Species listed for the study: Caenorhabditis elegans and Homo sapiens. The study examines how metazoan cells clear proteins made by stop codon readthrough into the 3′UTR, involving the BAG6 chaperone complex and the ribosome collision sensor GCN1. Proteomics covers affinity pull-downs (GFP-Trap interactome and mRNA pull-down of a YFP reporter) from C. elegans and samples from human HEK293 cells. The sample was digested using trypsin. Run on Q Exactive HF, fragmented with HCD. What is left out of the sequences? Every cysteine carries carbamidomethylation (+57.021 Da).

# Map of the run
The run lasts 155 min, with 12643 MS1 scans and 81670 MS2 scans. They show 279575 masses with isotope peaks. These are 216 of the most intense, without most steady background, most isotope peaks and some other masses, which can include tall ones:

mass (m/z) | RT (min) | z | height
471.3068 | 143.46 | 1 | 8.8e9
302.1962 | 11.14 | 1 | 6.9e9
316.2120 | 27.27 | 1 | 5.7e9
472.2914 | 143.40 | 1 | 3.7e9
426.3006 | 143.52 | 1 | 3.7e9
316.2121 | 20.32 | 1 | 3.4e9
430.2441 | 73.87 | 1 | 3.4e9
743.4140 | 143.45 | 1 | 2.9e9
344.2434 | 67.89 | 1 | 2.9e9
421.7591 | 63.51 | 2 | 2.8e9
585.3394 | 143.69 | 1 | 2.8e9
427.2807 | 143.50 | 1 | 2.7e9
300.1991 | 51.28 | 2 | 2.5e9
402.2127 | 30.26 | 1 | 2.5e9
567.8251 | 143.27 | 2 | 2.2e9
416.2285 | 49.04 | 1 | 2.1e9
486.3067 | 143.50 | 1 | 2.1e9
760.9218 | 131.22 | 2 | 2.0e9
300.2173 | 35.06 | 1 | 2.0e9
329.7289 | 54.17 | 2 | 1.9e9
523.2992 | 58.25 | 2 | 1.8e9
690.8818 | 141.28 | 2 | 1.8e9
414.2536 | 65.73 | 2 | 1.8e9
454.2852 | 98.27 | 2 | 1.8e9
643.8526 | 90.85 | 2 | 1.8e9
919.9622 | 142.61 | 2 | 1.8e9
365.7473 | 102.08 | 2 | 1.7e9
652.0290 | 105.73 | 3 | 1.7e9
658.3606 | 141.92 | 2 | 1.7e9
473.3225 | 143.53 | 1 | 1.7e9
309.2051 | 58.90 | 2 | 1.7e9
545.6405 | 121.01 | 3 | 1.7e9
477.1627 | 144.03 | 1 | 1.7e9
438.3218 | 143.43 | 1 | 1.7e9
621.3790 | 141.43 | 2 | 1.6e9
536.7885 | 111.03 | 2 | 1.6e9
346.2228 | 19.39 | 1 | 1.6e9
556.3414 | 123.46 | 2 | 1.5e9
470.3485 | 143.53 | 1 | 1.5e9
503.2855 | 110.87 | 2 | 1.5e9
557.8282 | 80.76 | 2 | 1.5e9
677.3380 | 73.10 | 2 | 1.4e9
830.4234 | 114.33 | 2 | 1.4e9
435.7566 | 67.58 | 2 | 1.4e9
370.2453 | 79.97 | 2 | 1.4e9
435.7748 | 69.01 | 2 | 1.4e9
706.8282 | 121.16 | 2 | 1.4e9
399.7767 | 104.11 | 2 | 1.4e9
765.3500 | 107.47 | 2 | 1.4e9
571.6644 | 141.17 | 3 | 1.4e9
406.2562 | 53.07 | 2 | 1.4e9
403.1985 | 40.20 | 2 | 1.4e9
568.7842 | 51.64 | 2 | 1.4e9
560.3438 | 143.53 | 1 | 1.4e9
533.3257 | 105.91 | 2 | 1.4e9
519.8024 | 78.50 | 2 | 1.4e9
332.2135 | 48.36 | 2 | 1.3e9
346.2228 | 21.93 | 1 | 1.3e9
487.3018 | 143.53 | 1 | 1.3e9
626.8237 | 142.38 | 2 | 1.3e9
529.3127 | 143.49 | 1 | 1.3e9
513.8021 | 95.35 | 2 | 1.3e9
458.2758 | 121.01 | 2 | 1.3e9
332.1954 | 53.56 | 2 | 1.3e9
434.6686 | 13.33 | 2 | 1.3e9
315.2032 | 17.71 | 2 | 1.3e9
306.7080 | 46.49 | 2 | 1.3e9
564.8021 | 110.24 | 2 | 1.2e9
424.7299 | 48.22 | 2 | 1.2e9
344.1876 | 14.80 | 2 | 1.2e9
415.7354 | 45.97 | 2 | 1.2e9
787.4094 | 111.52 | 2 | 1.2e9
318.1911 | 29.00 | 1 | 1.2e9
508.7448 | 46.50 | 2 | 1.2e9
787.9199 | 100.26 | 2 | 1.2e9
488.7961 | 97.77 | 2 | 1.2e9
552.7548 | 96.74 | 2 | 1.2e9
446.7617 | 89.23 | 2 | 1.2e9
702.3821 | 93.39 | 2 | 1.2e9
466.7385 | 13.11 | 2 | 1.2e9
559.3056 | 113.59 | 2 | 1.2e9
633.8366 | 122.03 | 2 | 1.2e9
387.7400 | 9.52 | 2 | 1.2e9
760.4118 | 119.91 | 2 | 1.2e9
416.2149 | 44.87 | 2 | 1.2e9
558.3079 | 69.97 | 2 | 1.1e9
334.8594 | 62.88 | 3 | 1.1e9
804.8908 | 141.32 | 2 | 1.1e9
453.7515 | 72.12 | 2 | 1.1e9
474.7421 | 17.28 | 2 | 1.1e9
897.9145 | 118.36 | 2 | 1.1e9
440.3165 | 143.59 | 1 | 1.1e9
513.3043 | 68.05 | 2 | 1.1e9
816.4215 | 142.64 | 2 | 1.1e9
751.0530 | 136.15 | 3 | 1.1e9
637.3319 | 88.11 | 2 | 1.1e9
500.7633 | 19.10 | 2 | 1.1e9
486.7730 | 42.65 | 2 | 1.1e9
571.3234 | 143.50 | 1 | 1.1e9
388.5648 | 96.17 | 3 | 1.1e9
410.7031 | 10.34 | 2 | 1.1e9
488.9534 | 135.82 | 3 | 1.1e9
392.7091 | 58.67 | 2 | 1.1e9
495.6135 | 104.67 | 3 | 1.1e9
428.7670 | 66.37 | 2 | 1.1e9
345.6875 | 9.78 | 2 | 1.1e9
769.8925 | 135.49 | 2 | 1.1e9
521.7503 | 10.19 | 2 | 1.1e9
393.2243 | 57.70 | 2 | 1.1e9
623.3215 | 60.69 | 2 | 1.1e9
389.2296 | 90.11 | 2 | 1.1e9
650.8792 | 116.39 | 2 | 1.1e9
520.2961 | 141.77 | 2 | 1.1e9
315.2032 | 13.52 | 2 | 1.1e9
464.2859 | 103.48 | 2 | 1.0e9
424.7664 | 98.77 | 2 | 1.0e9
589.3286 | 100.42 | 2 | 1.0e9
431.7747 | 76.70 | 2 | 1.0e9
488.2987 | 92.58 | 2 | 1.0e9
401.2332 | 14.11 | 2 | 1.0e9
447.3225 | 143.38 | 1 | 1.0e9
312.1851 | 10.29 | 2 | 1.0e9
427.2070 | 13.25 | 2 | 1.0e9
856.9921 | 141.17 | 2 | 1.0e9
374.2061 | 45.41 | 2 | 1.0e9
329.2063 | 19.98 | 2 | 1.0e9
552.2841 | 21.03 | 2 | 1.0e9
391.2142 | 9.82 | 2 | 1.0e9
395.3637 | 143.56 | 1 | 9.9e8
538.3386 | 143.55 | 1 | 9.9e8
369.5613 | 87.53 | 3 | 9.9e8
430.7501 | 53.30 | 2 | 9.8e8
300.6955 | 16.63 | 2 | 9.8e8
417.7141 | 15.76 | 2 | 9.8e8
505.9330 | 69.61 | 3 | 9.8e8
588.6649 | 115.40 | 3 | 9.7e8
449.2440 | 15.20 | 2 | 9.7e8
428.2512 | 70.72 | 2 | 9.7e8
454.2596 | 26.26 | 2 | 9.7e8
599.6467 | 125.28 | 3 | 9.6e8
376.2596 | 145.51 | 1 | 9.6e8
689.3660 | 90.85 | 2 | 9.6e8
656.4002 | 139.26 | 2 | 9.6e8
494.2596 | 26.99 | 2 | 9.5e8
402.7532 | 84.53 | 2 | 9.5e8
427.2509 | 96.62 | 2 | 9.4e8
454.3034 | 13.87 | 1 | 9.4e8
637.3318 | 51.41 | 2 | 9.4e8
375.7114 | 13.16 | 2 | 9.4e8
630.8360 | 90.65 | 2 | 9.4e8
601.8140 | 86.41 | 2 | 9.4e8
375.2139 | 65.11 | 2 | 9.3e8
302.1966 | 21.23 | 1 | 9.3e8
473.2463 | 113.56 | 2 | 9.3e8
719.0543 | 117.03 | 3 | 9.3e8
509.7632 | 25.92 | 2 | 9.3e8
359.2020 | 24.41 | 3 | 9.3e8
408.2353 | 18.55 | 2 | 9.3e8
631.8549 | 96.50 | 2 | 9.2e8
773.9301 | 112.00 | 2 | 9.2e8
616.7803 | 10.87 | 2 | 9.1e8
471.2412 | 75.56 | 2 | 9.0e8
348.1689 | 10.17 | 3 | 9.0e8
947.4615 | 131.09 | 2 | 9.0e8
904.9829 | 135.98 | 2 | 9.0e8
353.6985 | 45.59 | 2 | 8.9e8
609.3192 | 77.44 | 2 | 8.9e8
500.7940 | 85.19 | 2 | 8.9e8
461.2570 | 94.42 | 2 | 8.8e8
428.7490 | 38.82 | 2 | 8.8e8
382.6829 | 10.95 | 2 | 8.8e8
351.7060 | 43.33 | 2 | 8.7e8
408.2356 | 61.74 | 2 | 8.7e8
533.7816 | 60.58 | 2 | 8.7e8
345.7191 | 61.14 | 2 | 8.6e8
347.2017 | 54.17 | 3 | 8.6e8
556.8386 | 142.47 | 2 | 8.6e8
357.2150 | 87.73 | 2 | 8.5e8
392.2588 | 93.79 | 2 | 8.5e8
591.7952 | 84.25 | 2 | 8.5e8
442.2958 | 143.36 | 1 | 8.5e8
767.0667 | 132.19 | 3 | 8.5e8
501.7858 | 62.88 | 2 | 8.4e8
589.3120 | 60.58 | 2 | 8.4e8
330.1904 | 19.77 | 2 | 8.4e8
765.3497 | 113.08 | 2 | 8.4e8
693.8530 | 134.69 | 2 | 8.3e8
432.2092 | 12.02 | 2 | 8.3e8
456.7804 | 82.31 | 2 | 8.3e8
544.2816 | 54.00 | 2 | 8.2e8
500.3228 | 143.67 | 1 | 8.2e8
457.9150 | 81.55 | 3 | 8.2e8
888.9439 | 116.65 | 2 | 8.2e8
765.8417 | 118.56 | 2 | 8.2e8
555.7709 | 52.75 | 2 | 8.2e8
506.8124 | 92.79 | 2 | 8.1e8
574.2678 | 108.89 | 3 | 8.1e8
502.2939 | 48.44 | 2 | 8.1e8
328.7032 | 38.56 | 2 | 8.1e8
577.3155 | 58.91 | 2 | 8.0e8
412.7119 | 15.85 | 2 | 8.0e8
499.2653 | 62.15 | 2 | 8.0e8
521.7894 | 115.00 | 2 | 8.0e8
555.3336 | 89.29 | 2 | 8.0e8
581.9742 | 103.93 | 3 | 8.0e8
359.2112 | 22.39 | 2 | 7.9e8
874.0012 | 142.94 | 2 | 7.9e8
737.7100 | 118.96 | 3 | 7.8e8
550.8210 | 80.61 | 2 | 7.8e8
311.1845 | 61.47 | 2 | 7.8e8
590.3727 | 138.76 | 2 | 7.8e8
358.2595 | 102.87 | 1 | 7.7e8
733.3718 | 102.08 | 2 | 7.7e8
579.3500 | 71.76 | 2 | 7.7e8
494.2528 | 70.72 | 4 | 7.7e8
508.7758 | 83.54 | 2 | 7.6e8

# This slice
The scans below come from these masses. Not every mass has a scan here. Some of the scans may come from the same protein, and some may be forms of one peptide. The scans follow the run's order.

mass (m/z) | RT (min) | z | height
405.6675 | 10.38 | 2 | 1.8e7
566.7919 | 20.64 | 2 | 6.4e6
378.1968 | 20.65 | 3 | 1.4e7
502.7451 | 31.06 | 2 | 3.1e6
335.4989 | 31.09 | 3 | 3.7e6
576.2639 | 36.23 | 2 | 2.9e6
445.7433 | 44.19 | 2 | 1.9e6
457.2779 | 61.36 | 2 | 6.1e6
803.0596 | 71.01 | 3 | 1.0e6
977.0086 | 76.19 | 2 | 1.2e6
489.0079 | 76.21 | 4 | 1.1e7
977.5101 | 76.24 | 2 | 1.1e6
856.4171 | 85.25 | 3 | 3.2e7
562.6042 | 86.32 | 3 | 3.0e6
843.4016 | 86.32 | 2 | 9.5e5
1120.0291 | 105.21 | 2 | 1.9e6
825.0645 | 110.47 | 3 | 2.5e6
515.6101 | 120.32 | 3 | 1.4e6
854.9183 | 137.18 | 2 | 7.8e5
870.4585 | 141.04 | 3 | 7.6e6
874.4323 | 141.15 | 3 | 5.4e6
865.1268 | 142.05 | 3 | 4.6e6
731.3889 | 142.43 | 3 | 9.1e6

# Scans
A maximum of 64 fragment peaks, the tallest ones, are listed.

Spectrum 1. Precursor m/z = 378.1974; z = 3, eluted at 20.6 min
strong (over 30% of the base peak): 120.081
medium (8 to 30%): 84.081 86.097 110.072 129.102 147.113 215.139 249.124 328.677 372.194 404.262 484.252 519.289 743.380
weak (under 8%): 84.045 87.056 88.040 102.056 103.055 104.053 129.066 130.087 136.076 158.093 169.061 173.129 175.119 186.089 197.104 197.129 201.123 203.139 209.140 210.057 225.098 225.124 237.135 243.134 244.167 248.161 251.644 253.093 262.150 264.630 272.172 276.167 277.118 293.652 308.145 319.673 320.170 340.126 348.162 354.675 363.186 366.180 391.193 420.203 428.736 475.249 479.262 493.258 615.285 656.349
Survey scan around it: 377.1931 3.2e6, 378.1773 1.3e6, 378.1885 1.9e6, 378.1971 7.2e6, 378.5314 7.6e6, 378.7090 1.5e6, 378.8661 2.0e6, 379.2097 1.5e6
Putative peptide: FEISHDTRK (firm)
Protein: NADH-cytochrome b5 reductase (hpo-19, O16521)
Ions assigned: immonium E-H2O = 84.045, immonium K-NH3 = 84.081, immonium L/I = 86.097, immonium D = 88.040, immonium E = 102.056, immonium H = 110.072, immonium F = 120.081, y1-H2O = 129.102, y1-NH3 = 130.087, y1 = 147.113, internal-IS-CO = 173.129, internal-SH-CO = 197.104, internal-IS = 201.123, internal-EI-CO = 215.139, internal-SH = 225.098, internal-EI-H2O = 225.124, internal-EI = 243.134, a2 = 249.124, internal-HD = 253.093, b2 = 277.118, y5-H2O²⁺ = 319.673, y5²⁺ = 328.677, internal-SHD = 340.126, y6-H2O²⁺ = 363.186, y6²⁺ = 372.194, y3 = 404.262, y7²⁺ = 428.736, y8-H2O²⁺ = 484.252, y8²⁺ = 493.258, y4 = 519.289, y5 = 656.349, y6 = 743.380

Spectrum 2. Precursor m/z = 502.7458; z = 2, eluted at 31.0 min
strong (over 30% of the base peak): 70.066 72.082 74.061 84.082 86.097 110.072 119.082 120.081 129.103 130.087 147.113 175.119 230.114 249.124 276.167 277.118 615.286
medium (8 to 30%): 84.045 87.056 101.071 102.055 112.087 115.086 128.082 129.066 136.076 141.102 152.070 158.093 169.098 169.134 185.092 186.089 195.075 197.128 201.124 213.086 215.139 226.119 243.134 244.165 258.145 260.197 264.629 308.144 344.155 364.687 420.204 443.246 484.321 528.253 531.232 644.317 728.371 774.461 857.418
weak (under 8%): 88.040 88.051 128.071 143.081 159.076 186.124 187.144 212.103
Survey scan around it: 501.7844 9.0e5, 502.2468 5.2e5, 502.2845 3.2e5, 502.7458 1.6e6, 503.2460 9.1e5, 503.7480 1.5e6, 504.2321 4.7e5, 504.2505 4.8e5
Relative to scan 1, the neutral mass is about 128.09 Da lighter. Recurring here: scan 1's b2. Moved by the same mass, divided by the ion's charge: that scan's y3 to 276.167 (y2 here), y5 to 528.253 (y4 here), y5²⁺ to 264.629 (y4²⁺ here), y6 to 615.286 (y5 here), y6²⁺ to 308.144 (y5²⁺ here).
Putative peptide: FEISHDTR (firm)
Protein: NADH-cytochrome b5 reductase (hpo-19, O16521)
Ions assigned: immonium T = 74.061, immonium E-H2O = 84.045, immonium L/I = 86.097, immonium D = 88.040, immonium E = 102.055, immonium H = 110.072, immonium R-NH3 = 112.087, immonium F = 120.081, y1-NH3 = 158.093, y1 = 175.119, a2 = 249.124, y4²⁺ = 264.629, y2 = 276.167, b2 = 277.118, y5²⁺ = 308.144, y6²⁺ = 364.687, y7-H2O²⁺ = 420.204, y4 = 528.253, y5 = 615.286, y6 = 728.371, y7 = 857.418

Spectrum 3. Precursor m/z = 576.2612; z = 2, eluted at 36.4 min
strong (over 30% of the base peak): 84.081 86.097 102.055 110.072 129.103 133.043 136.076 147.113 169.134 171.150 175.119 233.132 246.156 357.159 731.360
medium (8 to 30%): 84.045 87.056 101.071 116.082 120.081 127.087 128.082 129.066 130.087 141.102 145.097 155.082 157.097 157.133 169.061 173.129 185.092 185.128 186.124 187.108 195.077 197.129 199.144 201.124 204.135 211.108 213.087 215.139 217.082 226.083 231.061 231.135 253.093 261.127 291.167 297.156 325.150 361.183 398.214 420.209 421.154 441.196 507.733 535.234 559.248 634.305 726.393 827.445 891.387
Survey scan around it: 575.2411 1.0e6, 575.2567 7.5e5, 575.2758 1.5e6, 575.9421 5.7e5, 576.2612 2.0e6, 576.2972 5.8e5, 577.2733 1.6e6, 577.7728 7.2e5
Putative peptide: M[+15.9949]ICPVDESGK (firm)
Protein: Isoleucine--tRNA ligase, cytoplasmic (iars-1, Q21926)
Ions assigned: immonium E-H2O = 84.045, immonium K-NH3 = 84.081, immonium L/I = 86.097, immonium E = 102.055, y1-H2O = 129.103, y1-NH3 = 130.087, immonium C(cam) = 133.043, y1 = 147.113, y2-H2O = 186.124, y2-NH3 = 187.108, b2-CH4SO = 197.129, y2 = 204.135, a2 = 233.132, b2 = 261.127, y3 = 291.167, b3-CH4SO = 357.159, y4 = 420.209, b3 = 421.154, internal-PVDE = 441.196, y5 = 535.234, y6 = 634.305, y7 = 731.360, y8 = 891.387

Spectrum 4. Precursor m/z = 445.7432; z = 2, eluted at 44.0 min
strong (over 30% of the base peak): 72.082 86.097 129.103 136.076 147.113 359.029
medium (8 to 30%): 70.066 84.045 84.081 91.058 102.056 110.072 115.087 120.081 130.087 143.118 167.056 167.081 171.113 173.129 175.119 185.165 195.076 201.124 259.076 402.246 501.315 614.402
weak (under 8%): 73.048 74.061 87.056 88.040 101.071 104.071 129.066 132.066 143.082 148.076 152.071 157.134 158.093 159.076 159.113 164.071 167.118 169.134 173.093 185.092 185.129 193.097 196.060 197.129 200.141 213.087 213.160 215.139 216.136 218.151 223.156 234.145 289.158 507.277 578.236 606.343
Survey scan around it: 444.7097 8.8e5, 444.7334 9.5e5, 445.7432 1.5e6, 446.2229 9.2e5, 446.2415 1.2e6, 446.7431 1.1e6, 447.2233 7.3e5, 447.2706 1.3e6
Putative peptide: EM[+15.9949]IVINR (firm)
Protein: Isoleucine--tRNA ligase, cytoplasmic (iars-1, Q21926)
Ions assigned: immonium V = 72.082, immonium E-H2O = 84.045, immonium L/I = 86.097, immonium N = 87.056, a1 = 102.056, y1-NH3 = 158.093, y1 = 175.119, b2-CH4SO = 213.087, b2-H2O = 259.076, y3 = 402.246, y4 = 501.315, y5 = 614.402

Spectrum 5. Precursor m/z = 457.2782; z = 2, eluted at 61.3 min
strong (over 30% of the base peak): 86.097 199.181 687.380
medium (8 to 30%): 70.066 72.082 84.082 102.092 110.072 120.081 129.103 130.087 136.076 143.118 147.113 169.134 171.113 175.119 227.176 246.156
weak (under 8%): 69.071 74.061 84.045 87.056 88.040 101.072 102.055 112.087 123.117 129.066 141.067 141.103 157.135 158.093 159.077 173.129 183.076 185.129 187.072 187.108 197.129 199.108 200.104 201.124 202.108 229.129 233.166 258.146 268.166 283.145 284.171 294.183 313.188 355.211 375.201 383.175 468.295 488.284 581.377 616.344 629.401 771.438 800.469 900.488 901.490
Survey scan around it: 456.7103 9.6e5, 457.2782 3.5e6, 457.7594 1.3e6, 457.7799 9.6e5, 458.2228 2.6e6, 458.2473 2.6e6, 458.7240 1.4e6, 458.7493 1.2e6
Putative peptide: IIAQLEAR (firm)
Protein: Myosin-3 (myo-3, P12844)
Ions assigned: immonium E-H2O = 84.045, immonium L/I = 86.097, immonium Q = 101.072, immonium E = 102.055, immonium R-NH3 = 112.087, internal-IA-CO = 157.135, y1-NH3 = 158.093, y1 = 175.119, internal-IA = 185.129, a2 = 199.181, internal-AQ = 200.104, b2 = 227.176, y2-NH3 = 229.129, y2 = 246.156, internal-IAQ = 313.188, y3 = 375.201, y4 = 488.284, y5 = 616.344, y6 = 687.380, y7 = 800.469

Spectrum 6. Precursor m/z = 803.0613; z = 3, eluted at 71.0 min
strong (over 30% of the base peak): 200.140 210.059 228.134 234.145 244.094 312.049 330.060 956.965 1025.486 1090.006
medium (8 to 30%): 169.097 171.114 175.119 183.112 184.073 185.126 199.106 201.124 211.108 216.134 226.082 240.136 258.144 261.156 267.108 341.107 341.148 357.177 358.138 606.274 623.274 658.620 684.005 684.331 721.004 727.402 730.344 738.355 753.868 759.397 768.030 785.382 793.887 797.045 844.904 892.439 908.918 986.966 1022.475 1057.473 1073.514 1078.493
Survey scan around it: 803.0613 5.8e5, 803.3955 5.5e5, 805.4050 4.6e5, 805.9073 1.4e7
Putative peptide: NLEHENTILREHLDEEAESK picked at isotope +1 (good)
Protein: Myosin-3 (myo-3, P12844)
Ions assigned: a2 = 200.140, b2-NH3 = 211.108, y2-H2O = 216.134, internal-EN-H2O = 226.082, b2 = 228.134, y2 = 234.145, internal-EN = 244.094, internal-EH = 267.108, b3 = 357.177, b5 = 623.274, parent-NH3³⁺ = 797.045, y15²⁺ = 892.439, y16²⁺ = 956.965, b16²⁺ = 986.966, b17²⁺ = 1022.475, y17²⁺ = 1025.486, y9 = 1057.473, b18-NH3²⁺ = 1078.493, y18²⁺ = 1090.006

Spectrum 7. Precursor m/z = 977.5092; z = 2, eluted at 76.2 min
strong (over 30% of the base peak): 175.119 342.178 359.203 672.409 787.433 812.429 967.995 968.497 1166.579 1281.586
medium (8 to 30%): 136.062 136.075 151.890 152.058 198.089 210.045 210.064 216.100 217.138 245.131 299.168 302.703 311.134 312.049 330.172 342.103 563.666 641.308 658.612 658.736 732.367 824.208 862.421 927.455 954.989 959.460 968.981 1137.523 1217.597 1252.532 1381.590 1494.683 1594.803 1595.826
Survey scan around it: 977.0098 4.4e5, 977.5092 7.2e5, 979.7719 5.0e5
Putative peptide: ITDLHRESVDDVTIPSR picked at isotope +1 (good)
Protein: Isoleucine--tRNA ligase, cytoplasmic (iars-1, Q21926)
Ions assigned: y1 = 175.119, b3 = 330.172, y3-NH3 = 342.178, y3 = 359.203, b11²⁺ = 641.308, y6 = 672.409, b13-H2O²⁺ = 732.367, y7 = 787.433, y14²⁺ = 812.429, parent-H2O²⁺ = 967.995, parent-NH3²⁺ = 968.497, b10 = 1166.579, y11 = 1217.597, b11 = 1281.586, b14 = 1594.803

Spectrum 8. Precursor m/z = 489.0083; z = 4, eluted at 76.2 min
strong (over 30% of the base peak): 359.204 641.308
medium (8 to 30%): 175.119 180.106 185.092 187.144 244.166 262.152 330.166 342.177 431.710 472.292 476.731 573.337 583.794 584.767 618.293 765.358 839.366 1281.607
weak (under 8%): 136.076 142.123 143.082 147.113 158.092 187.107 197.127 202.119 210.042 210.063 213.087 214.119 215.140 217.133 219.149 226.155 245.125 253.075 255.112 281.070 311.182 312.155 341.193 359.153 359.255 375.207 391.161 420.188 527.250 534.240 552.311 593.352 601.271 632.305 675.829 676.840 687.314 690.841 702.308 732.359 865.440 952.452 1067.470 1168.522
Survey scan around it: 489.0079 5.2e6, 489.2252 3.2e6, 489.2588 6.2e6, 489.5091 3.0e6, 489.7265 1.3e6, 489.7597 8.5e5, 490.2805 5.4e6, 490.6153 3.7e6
Putative peptide: ITDLHRESVDDVTIPSR (firm)
Protein: Isoleucine--tRNA ligase, cytoplasmic (iars-1, Q21926)
Ions assigned: y1-NH3 = 158.092, y1 = 175.119, y3²⁺ = 180.106, internal-PS = 185.092, internal-SV = 187.107, a2 = 187.144, b2-H2O = 197.127, b2 = 215.140, y2-NH3 = 245.125, y2 = 262.152, b3-H2O = 312.155, b3 = 330.166, y3-H2O = 341.193, y3-NH3 = 342.177, y3 = 359.204, y4 = 472.292, y5 = 573.337, b10²⁺ = 583.794, b11-H2O²⁺ = 632.305, b11²⁺ = 641.308, b12²⁺ = 690.841, b13-H2O²⁺ = 732.359, b11 = 1281.607

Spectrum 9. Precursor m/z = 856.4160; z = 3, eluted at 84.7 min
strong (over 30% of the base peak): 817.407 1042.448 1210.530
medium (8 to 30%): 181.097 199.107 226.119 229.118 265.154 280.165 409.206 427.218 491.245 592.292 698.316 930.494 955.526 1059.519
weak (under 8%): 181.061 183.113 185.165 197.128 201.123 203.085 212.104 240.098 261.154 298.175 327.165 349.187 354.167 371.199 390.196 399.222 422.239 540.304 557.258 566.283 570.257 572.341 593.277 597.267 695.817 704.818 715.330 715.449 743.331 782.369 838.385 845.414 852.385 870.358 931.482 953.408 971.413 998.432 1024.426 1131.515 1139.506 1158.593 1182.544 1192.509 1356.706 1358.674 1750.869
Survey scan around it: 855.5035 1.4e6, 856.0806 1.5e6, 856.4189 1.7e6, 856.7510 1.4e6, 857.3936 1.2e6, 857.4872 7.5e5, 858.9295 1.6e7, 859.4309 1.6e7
Putative peptide: unassigned
Some peaks fit a peptide that may have been co-isolated: GSGISESHDTAPAPTVEIPQTTEGGK, charge 3, m/z 856.08; its peaks: y3 = 261.154, y4 = 390.196, y5 = 491.245, y6 = 592.292, y8 = 817.407, b9 = 870.358, y9 = 930.494, b11 = 1042.448, y11 = 1158.593, b13 = 1210.530, y13 = 1356.706

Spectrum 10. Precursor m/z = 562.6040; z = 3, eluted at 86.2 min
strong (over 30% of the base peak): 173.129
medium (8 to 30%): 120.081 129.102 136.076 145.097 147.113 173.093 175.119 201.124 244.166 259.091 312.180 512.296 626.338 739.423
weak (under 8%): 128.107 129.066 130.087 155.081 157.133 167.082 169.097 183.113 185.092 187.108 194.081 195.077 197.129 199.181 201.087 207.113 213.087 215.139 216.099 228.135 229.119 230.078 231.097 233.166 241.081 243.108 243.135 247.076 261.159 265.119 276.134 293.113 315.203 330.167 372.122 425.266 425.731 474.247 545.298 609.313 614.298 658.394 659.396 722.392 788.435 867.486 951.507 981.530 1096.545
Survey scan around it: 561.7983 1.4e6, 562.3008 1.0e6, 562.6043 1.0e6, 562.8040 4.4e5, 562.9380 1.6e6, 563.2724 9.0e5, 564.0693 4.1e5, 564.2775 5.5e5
Putative peptide: SLEEMDNQLNSLHR (firm)
Protein: Myosin-3 (myo-3, P12844)
Ions assigned: a2 = 173.129, y1 = 175.119, b2-H2O = 183.113, b2 = 201.124, internal-LE-CO = 215.139, internal-LN = 228.135, internal-DN = 230.078, internal-EE-CO = 231.097, internal-EE-H2O = 241.081, internal-NQ = 243.108, internal-LE = 243.135, internal-MD = 247.076, internal-EE = 259.091, y2 = 312.180, b3 = 330.167, y3 = 425.266, y7-NH3²⁺ = 425.731, y4 = 512.296, y5-NH3 = 609.313, y10²⁺ = 614.298, y5 = 626.338, y6-NH3 = 722.392, y6 = 739.423, y7 = 867.486, y8 = 981.530, y9 = 1096.545

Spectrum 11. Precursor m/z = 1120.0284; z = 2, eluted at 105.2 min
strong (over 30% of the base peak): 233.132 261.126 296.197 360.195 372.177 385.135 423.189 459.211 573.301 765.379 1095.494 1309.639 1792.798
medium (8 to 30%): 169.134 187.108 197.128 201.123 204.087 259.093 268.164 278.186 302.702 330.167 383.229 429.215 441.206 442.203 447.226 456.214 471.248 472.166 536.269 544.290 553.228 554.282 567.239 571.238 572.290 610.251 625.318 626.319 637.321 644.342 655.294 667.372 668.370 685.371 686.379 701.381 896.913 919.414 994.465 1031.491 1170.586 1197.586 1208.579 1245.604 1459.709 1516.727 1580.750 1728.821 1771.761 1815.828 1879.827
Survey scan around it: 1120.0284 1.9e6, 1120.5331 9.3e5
Putative peptide: M[+15.9949]LVSPDGDVTITNDGATIM[+15.9949]EK (firm)
Protein: T-complex protein 1 subunit epsilon (cct-5, P47209)
Ions assigned: internal-VS = 187.108, b2-CH4SO = 197.128, internal-VT = 201.123, a2 = 233.132, b2 = 261.126, b3-CH4SO = 296.197, b3 = 360.195, b4-CH4SO = 383.229, internal-PDGD = 385.135, y3 = 423.189, b4-H2O = 429.215, b4 = 447.226, y4 = 536.269, y5 = 637.321, y7-CH4SO = 701.381, y7 = 765.379, y17²⁺ = 896.913, y9 = 994.465, y10-CH4SO = 1031.491, y10 = 1095.494, y11 = 1208.579, b12 = 1245.604, y12 = 1309.639, y15 = 1580.750, y17-CH4SO = 1728.821, y17 = 1792.798, y18 = 1879.827

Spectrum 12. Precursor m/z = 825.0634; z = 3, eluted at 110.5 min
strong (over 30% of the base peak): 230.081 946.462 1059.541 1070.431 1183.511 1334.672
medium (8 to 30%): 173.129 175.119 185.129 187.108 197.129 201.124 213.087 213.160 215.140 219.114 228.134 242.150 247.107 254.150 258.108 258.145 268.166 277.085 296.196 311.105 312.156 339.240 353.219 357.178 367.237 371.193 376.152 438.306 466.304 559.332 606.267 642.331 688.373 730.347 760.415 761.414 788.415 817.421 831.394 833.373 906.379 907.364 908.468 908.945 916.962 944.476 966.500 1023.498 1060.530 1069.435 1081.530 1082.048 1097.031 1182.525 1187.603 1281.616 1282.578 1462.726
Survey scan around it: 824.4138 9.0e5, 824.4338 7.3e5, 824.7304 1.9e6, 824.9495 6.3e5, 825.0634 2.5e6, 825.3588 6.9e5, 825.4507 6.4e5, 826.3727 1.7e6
Putative peptide: YM[+15.9949]ETVQELQFQIEEEQRQK picked at isotope +1 (firm)
Protein: Myosin-3 (myo-3, P12844)
Ions assigned: b2-CH4SO = 247.107, y2-NH3 = 258.145, b2 = 311.105, internal-VQE = 357.178, internal-QEL = 371.193, b3-CH4SO = 376.152, y4 = 559.332, y5 = 688.373, y12²⁺ = 788.415, y6 = 817.421, b7-CH4SO = 833.373, y14²⁺ = 916.962, y7 = 946.462, y15²⁺ = 966.500, y8 = 1059.541, y17²⁺ = 1081.530, y9 = 1187.603, y10 = 1334.672, y11 = 1462.726

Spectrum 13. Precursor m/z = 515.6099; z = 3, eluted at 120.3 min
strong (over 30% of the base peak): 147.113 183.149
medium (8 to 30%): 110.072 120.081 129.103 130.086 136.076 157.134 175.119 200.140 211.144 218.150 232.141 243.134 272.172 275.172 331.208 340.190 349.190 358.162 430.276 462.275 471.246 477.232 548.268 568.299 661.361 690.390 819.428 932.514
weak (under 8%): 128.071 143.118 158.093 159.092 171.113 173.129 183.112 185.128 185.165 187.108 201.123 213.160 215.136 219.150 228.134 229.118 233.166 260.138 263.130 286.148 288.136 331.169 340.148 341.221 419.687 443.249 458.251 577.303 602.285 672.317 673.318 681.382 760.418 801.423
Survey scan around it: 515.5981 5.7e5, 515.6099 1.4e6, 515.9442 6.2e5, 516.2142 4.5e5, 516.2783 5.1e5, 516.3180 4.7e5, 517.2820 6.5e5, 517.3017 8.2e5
Putative peptide: NLICNGLVLASDGAK (firm)
Protein: Isoleucine--tRNA ligase, cytoplasmic (iars-1, Q21926)
Ions assigned: y1-H2O = 129.103, y1-NH3 = 130.086, y1 = 147.113, a2 = 200.140, y2-NH3 = 201.123, y2 = 218.150, b2 = 228.134, y3 = 275.172, b3 = 341.221, y5 = 477.232, y6 = 548.268, y7 = 661.361, b6 = 672.317, y8 = 760.418

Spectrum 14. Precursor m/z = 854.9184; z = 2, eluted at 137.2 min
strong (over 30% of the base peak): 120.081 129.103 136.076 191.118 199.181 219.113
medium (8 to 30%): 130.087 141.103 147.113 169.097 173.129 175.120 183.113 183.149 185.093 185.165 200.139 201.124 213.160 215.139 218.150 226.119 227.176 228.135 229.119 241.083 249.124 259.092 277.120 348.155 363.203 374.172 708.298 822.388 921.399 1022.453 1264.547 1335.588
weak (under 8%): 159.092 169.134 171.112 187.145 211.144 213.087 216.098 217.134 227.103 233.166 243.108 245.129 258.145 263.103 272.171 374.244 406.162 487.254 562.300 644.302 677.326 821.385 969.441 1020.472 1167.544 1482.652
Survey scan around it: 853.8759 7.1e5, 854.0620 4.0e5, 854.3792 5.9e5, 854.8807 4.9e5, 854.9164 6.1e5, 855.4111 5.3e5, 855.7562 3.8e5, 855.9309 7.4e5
Putative peptide: unassigned

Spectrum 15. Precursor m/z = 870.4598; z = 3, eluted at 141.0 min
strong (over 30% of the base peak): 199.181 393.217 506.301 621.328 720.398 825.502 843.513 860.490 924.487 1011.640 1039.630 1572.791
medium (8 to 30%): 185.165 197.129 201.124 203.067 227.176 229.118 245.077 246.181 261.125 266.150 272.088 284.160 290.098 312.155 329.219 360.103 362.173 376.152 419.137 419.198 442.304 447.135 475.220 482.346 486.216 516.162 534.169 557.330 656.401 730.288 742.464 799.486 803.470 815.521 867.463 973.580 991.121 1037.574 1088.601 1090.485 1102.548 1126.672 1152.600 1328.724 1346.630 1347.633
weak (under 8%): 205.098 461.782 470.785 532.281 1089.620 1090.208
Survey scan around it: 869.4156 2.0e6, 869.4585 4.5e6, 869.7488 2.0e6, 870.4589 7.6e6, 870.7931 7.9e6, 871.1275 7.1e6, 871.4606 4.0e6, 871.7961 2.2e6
Putative peptide: IIVRPYTPVSSDEDLGFVDLM[+15.9949]VK (firm)
Protein: NADH-cytochrome b5 reductase (hpo-19, O16521)
Ions assigned: internal-PV = 197.129, a2 = 199.181, internal-DL-CO = 201.124, internal-SD = 203.067, internal-GF = 205.098, b2 = 227.176, internal-DL = 229.118, internal-DE = 245.077, y2 = 246.181, internal-PY = 261.125, internal-PVS-H2O = 266.150, internal-SSD-H2O = 272.088, internal-PVS = 284.160, internal-SSD = 290.098, y3-CH4SO = 329.219, internal-DED = 360.103, internal-PYT = 362.173, internal-DLM[+15.9949] = 376.152, y3 = 393.217, y4-CH4SO = 442.304, internal-SDED = 447.135, b8-H2O²⁺ = 461.782, b8²⁺ = 470.785, internal-VDLM[+15.9949] = 475.220, b4 = 482.346, y4 = 506.301, y5-CH4SO = 557.330, y5 = 621.328, y6-CH4SO = 656.401, y6 = 720.398, b6 = 742.464, y7-CH4SO = 803.470, a7 = 815.521, b7-H2O = 825.502, b7 = 843.513, y8-CH4SO = 860.490, y7 = 867.463, y8 = 924.487, y9-CH4SO = 973.580, a9 = 1011.640, y9 = 1037.574, b9 = 1039.630, y10-CH4SO = 1088.601, b10 = 1126.672, y10 = 1152.600, b12 = 1328.724, b14 = 1572.791

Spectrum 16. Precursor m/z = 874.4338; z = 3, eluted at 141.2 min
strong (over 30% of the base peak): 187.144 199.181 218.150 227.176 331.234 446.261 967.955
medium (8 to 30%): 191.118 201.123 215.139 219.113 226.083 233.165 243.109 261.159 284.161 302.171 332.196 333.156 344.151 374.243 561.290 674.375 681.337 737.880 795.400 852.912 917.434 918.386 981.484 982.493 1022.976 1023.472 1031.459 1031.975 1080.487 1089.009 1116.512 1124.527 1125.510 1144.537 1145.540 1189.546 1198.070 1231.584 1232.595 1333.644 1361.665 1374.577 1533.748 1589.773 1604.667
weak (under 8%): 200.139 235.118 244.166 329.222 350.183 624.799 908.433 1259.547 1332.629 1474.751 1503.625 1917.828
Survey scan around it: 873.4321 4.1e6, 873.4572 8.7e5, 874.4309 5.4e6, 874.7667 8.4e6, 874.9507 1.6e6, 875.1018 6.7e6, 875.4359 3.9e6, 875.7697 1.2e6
Putative peptide: LLFANQTEDDILCRQ[+0.9840]ELDDLAK (good)
Protein: NADH-cytochrome b5 reductase (hpo-19, O16521)
Ions assigned: internal-FA-CO = 191.118, a2 = 199.181, y2-H2O = 200.139, y2-NH3 = 201.123, y2 = 218.150, internal-FA = 219.113, b2 = 227.176, internal-LF-CO = 233.165, internal-NQ = 243.109, internal-LF = 261.159, y3 = 331.234, internal-LFA = 332.196, internal-FAN = 333.156, b3 = 374.243, y4 = 446.261, y5 = 561.290, y10²⁺ = 624.799, y6 = 674.375, y11²⁺ = 681.337, y12²⁺ = 737.880, y13²⁺ = 795.400, y14²⁺ = 852.912, y15-H2O²⁺ = 908.433, y15²⁺ = 917.434, y16²⁺ = 967.955, y17-H2O²⁺ = 1022.976, y17-NH3²⁺ = 1023.472, y17²⁺ = 1031.975, y18-NH3²⁺ = 1080.487, y18²⁺ = 1089.009, y19²⁺ = 1124.527, y20-NH3²⁺ = 1189.546, y20²⁺ = 1198.070, y10-NH3 = 1231.584, y10-NH3 isotope = 1232.595, y11 = 1361.665, y12 = 1474.751, b13 = 1533.748, y13 = 1589.773

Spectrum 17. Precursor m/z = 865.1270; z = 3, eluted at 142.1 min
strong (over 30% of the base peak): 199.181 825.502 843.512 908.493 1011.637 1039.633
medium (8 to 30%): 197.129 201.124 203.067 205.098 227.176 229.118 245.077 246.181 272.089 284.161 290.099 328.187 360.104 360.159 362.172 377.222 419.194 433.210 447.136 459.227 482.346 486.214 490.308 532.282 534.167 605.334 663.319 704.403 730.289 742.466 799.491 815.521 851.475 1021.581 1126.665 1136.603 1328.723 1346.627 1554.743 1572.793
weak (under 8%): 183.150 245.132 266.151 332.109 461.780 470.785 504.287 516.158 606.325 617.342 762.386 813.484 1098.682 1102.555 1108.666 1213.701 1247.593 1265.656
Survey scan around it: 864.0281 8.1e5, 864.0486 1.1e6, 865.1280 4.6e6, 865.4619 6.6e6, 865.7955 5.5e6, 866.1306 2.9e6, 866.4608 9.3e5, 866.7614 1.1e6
Relative to scan 15, this peptide measures about 16.00 Da lighter. Recurring here: scan 15's b6, b7, b8²⁺, b9, b10, b12, b14 and y2. Shifted by that mass: that scan's y3 to 377.222, y4 to 490.308, y5 to 605.334, y6 to 704.403, y7 to 851.475.
Putative peptide: IIVRPYTPVSSDEDLGFVDLMVK (firm)
Protein: NADH-cytochrome b5 reductase (hpo-19, O16521)
Ions assigned: internal-PV = 197.129, a2 = 199.181, internal-DL-CO = 201.124, internal-SD = 203.067, internal-GF = 205.098, b2 = 227.176, internal-DL = 229.118, internal-DE = 245.077, internal-LM = 245.132, y2 = 246.181, internal-PVS-H2O = 266.151, internal-SSD-H2O = 272.089, internal-PVS = 284.161, internal-SSD = 290.099, internal-VDL = 328.187, internal-SDE = 332.109, internal-DED = 360.104, internal-DLM = 360.159, internal-PYT = 362.172, y3 = 377.222, internal-GFVD = 419.194, internal-DLGF = 433.210, internal-SDED = 447.136, internal-PYTP = 459.227, b8-H2O²⁺ = 461.780, b8²⁺ = 470.785, b4 = 482.346, y4 = 490.308, y5 = 605.334, y6 = 704.403, b6 = 742.466, a7 = 815.521, b7-H2O = 825.502, b7 = 843.512, y7 = 851.475, y8 = 908.493, a9 = 1011.637, y9 = 1021.581, b9 = 1039.633, b10 = 1126.665, y10 = 1136.603, b11 = 1213.701, y11 = 1265.656, b12 = 1328.723, y14 = 1554.743, b14 = 1572.793

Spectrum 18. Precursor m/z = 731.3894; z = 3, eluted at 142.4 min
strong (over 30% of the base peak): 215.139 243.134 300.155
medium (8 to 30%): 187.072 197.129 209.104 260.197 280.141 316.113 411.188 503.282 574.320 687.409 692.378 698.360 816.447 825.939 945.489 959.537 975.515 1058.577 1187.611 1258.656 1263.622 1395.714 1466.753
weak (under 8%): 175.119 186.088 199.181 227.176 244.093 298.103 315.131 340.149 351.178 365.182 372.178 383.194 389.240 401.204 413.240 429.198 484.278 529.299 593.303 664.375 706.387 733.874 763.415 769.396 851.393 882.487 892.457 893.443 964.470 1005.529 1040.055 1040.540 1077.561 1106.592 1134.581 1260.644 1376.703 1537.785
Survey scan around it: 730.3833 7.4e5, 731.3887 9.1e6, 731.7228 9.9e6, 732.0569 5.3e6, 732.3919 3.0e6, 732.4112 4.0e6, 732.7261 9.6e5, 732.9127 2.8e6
Putative peptide: LEGELLAAHAELEEIANELK (firm)
Protein: Myosin-3 (myo-3, P12844)
Ions assigned: internal-AN = 186.088, internal-EG = 187.072, internal-LL-CO = 199.181, internal-AH = 209.104, a2 = 215.139, internal-LL = 227.176, b2 = 243.134, internal-NE = 244.093, y2 = 260.197, internal-AAH = 280.141, internal-EGE-H2O = 298.103, b3 = 300.155, internal-ANE = 315.131, internal-EGE = 316.113, internal-AAHA = 351.178, internal-ELE = 372.178, y3 = 389.240, a4 = 401.204, b4-H2O = 411.188, internal-GELL = 413.240, b4 = 429.198, y4 = 503.282, y5 = 574.320, y6 = 687.409, y12²⁺ = 698.360, y13²⁺ = 733.874, y14²⁺ = 769.396, y7 = 816.447, y15²⁺ = 825.939, y16²⁺ = 882.487, y8 = 945.489, y18²⁺ = 975.515, b10 = 1005.529, y9 = 1058.577, a11 = 1106.592, b11 = 1134.581, y10 = 1187.611, y11 = 1258.656, b13 = 1376.703, y12 = 1395.714, y13 = 1466.753, y14 = 1537.785

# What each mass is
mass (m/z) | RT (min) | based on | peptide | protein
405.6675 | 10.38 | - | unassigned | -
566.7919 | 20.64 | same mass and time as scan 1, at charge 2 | FEISHDTRK | hpo-19
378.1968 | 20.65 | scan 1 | FEISHDTRK | hpo-19
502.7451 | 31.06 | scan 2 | FEISHDTR | hpo-19
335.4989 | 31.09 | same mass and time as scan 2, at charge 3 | FEISHDTR | hpo-19
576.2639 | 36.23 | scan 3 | M[+15.9949]ICPVDESGK | iars-1
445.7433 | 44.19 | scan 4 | EM[+15.9949]IVINR | iars-1
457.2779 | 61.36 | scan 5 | IIAQLEAR | myo-3
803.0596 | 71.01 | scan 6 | NLEHENTILREHLDEEAESK picked at isotope +1 | myo-3
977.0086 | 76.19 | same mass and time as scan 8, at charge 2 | ITDLHRESVDDVTIPSR | iars-1
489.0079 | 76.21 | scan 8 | ITDLHRESVDDVTIPSR | iars-1
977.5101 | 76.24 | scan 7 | ITDLHRESVDDVTIPSR picked at isotope +1 | iars-1
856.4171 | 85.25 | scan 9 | unassigned | -
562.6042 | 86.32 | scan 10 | SLEEMDNQLNSLHR | myo-3
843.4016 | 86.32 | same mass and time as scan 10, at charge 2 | SLEEMDNQLNSLHR | myo-3
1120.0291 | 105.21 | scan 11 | M[+15.9949]LVSPDGDVTITNDGATIM[+15.9949]EK | cct-5
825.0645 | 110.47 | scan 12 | YM[+15.9949]ETVQELQFQIEEEQRQK picked at isotope +1 | myo-3
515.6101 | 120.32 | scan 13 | NLICNGLVLASDGAK | iars-1
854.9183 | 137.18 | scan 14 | unassigned | -
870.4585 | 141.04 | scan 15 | IIVRPYTPVSSDEDLGFVDLM[+15.9949]VK | hpo-19
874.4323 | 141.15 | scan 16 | LLFANQTEDDILCRQ[+0.9840]ELDDLAK | hpo-19
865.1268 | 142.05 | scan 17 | IIVRPYTPVSSDEDLGFVDLMVK | hpo-19
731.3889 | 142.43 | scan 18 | LEGELLAAHAELEEIANELK | myo-3

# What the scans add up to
- Scans 1, 2, 15, 16 and 17: 4 peptides of NADH-cytochrome b5 reductase (hpo-19, O16521). These scans cover residues 59-67, 97-119 and 214-235 of its 309 residues.
- Scans 3, 4, 7, 8 and 13: 4 peptides of Isoleucine--tRNA ligase, cytoplasmic (iars-1, Q21926). These scans cover residues 349-358, 496-512, 587-601 and 842-848 of its 1141 residues.
- Scans 5, 6, 10, 12 and 18: 5 peptides of Myosin-3 (myo-3, P12844). These scans cover residues 1303-1316, 1348-1367, 1659-1677, 1743-1762 and 1824-1831 of its 1969 residues.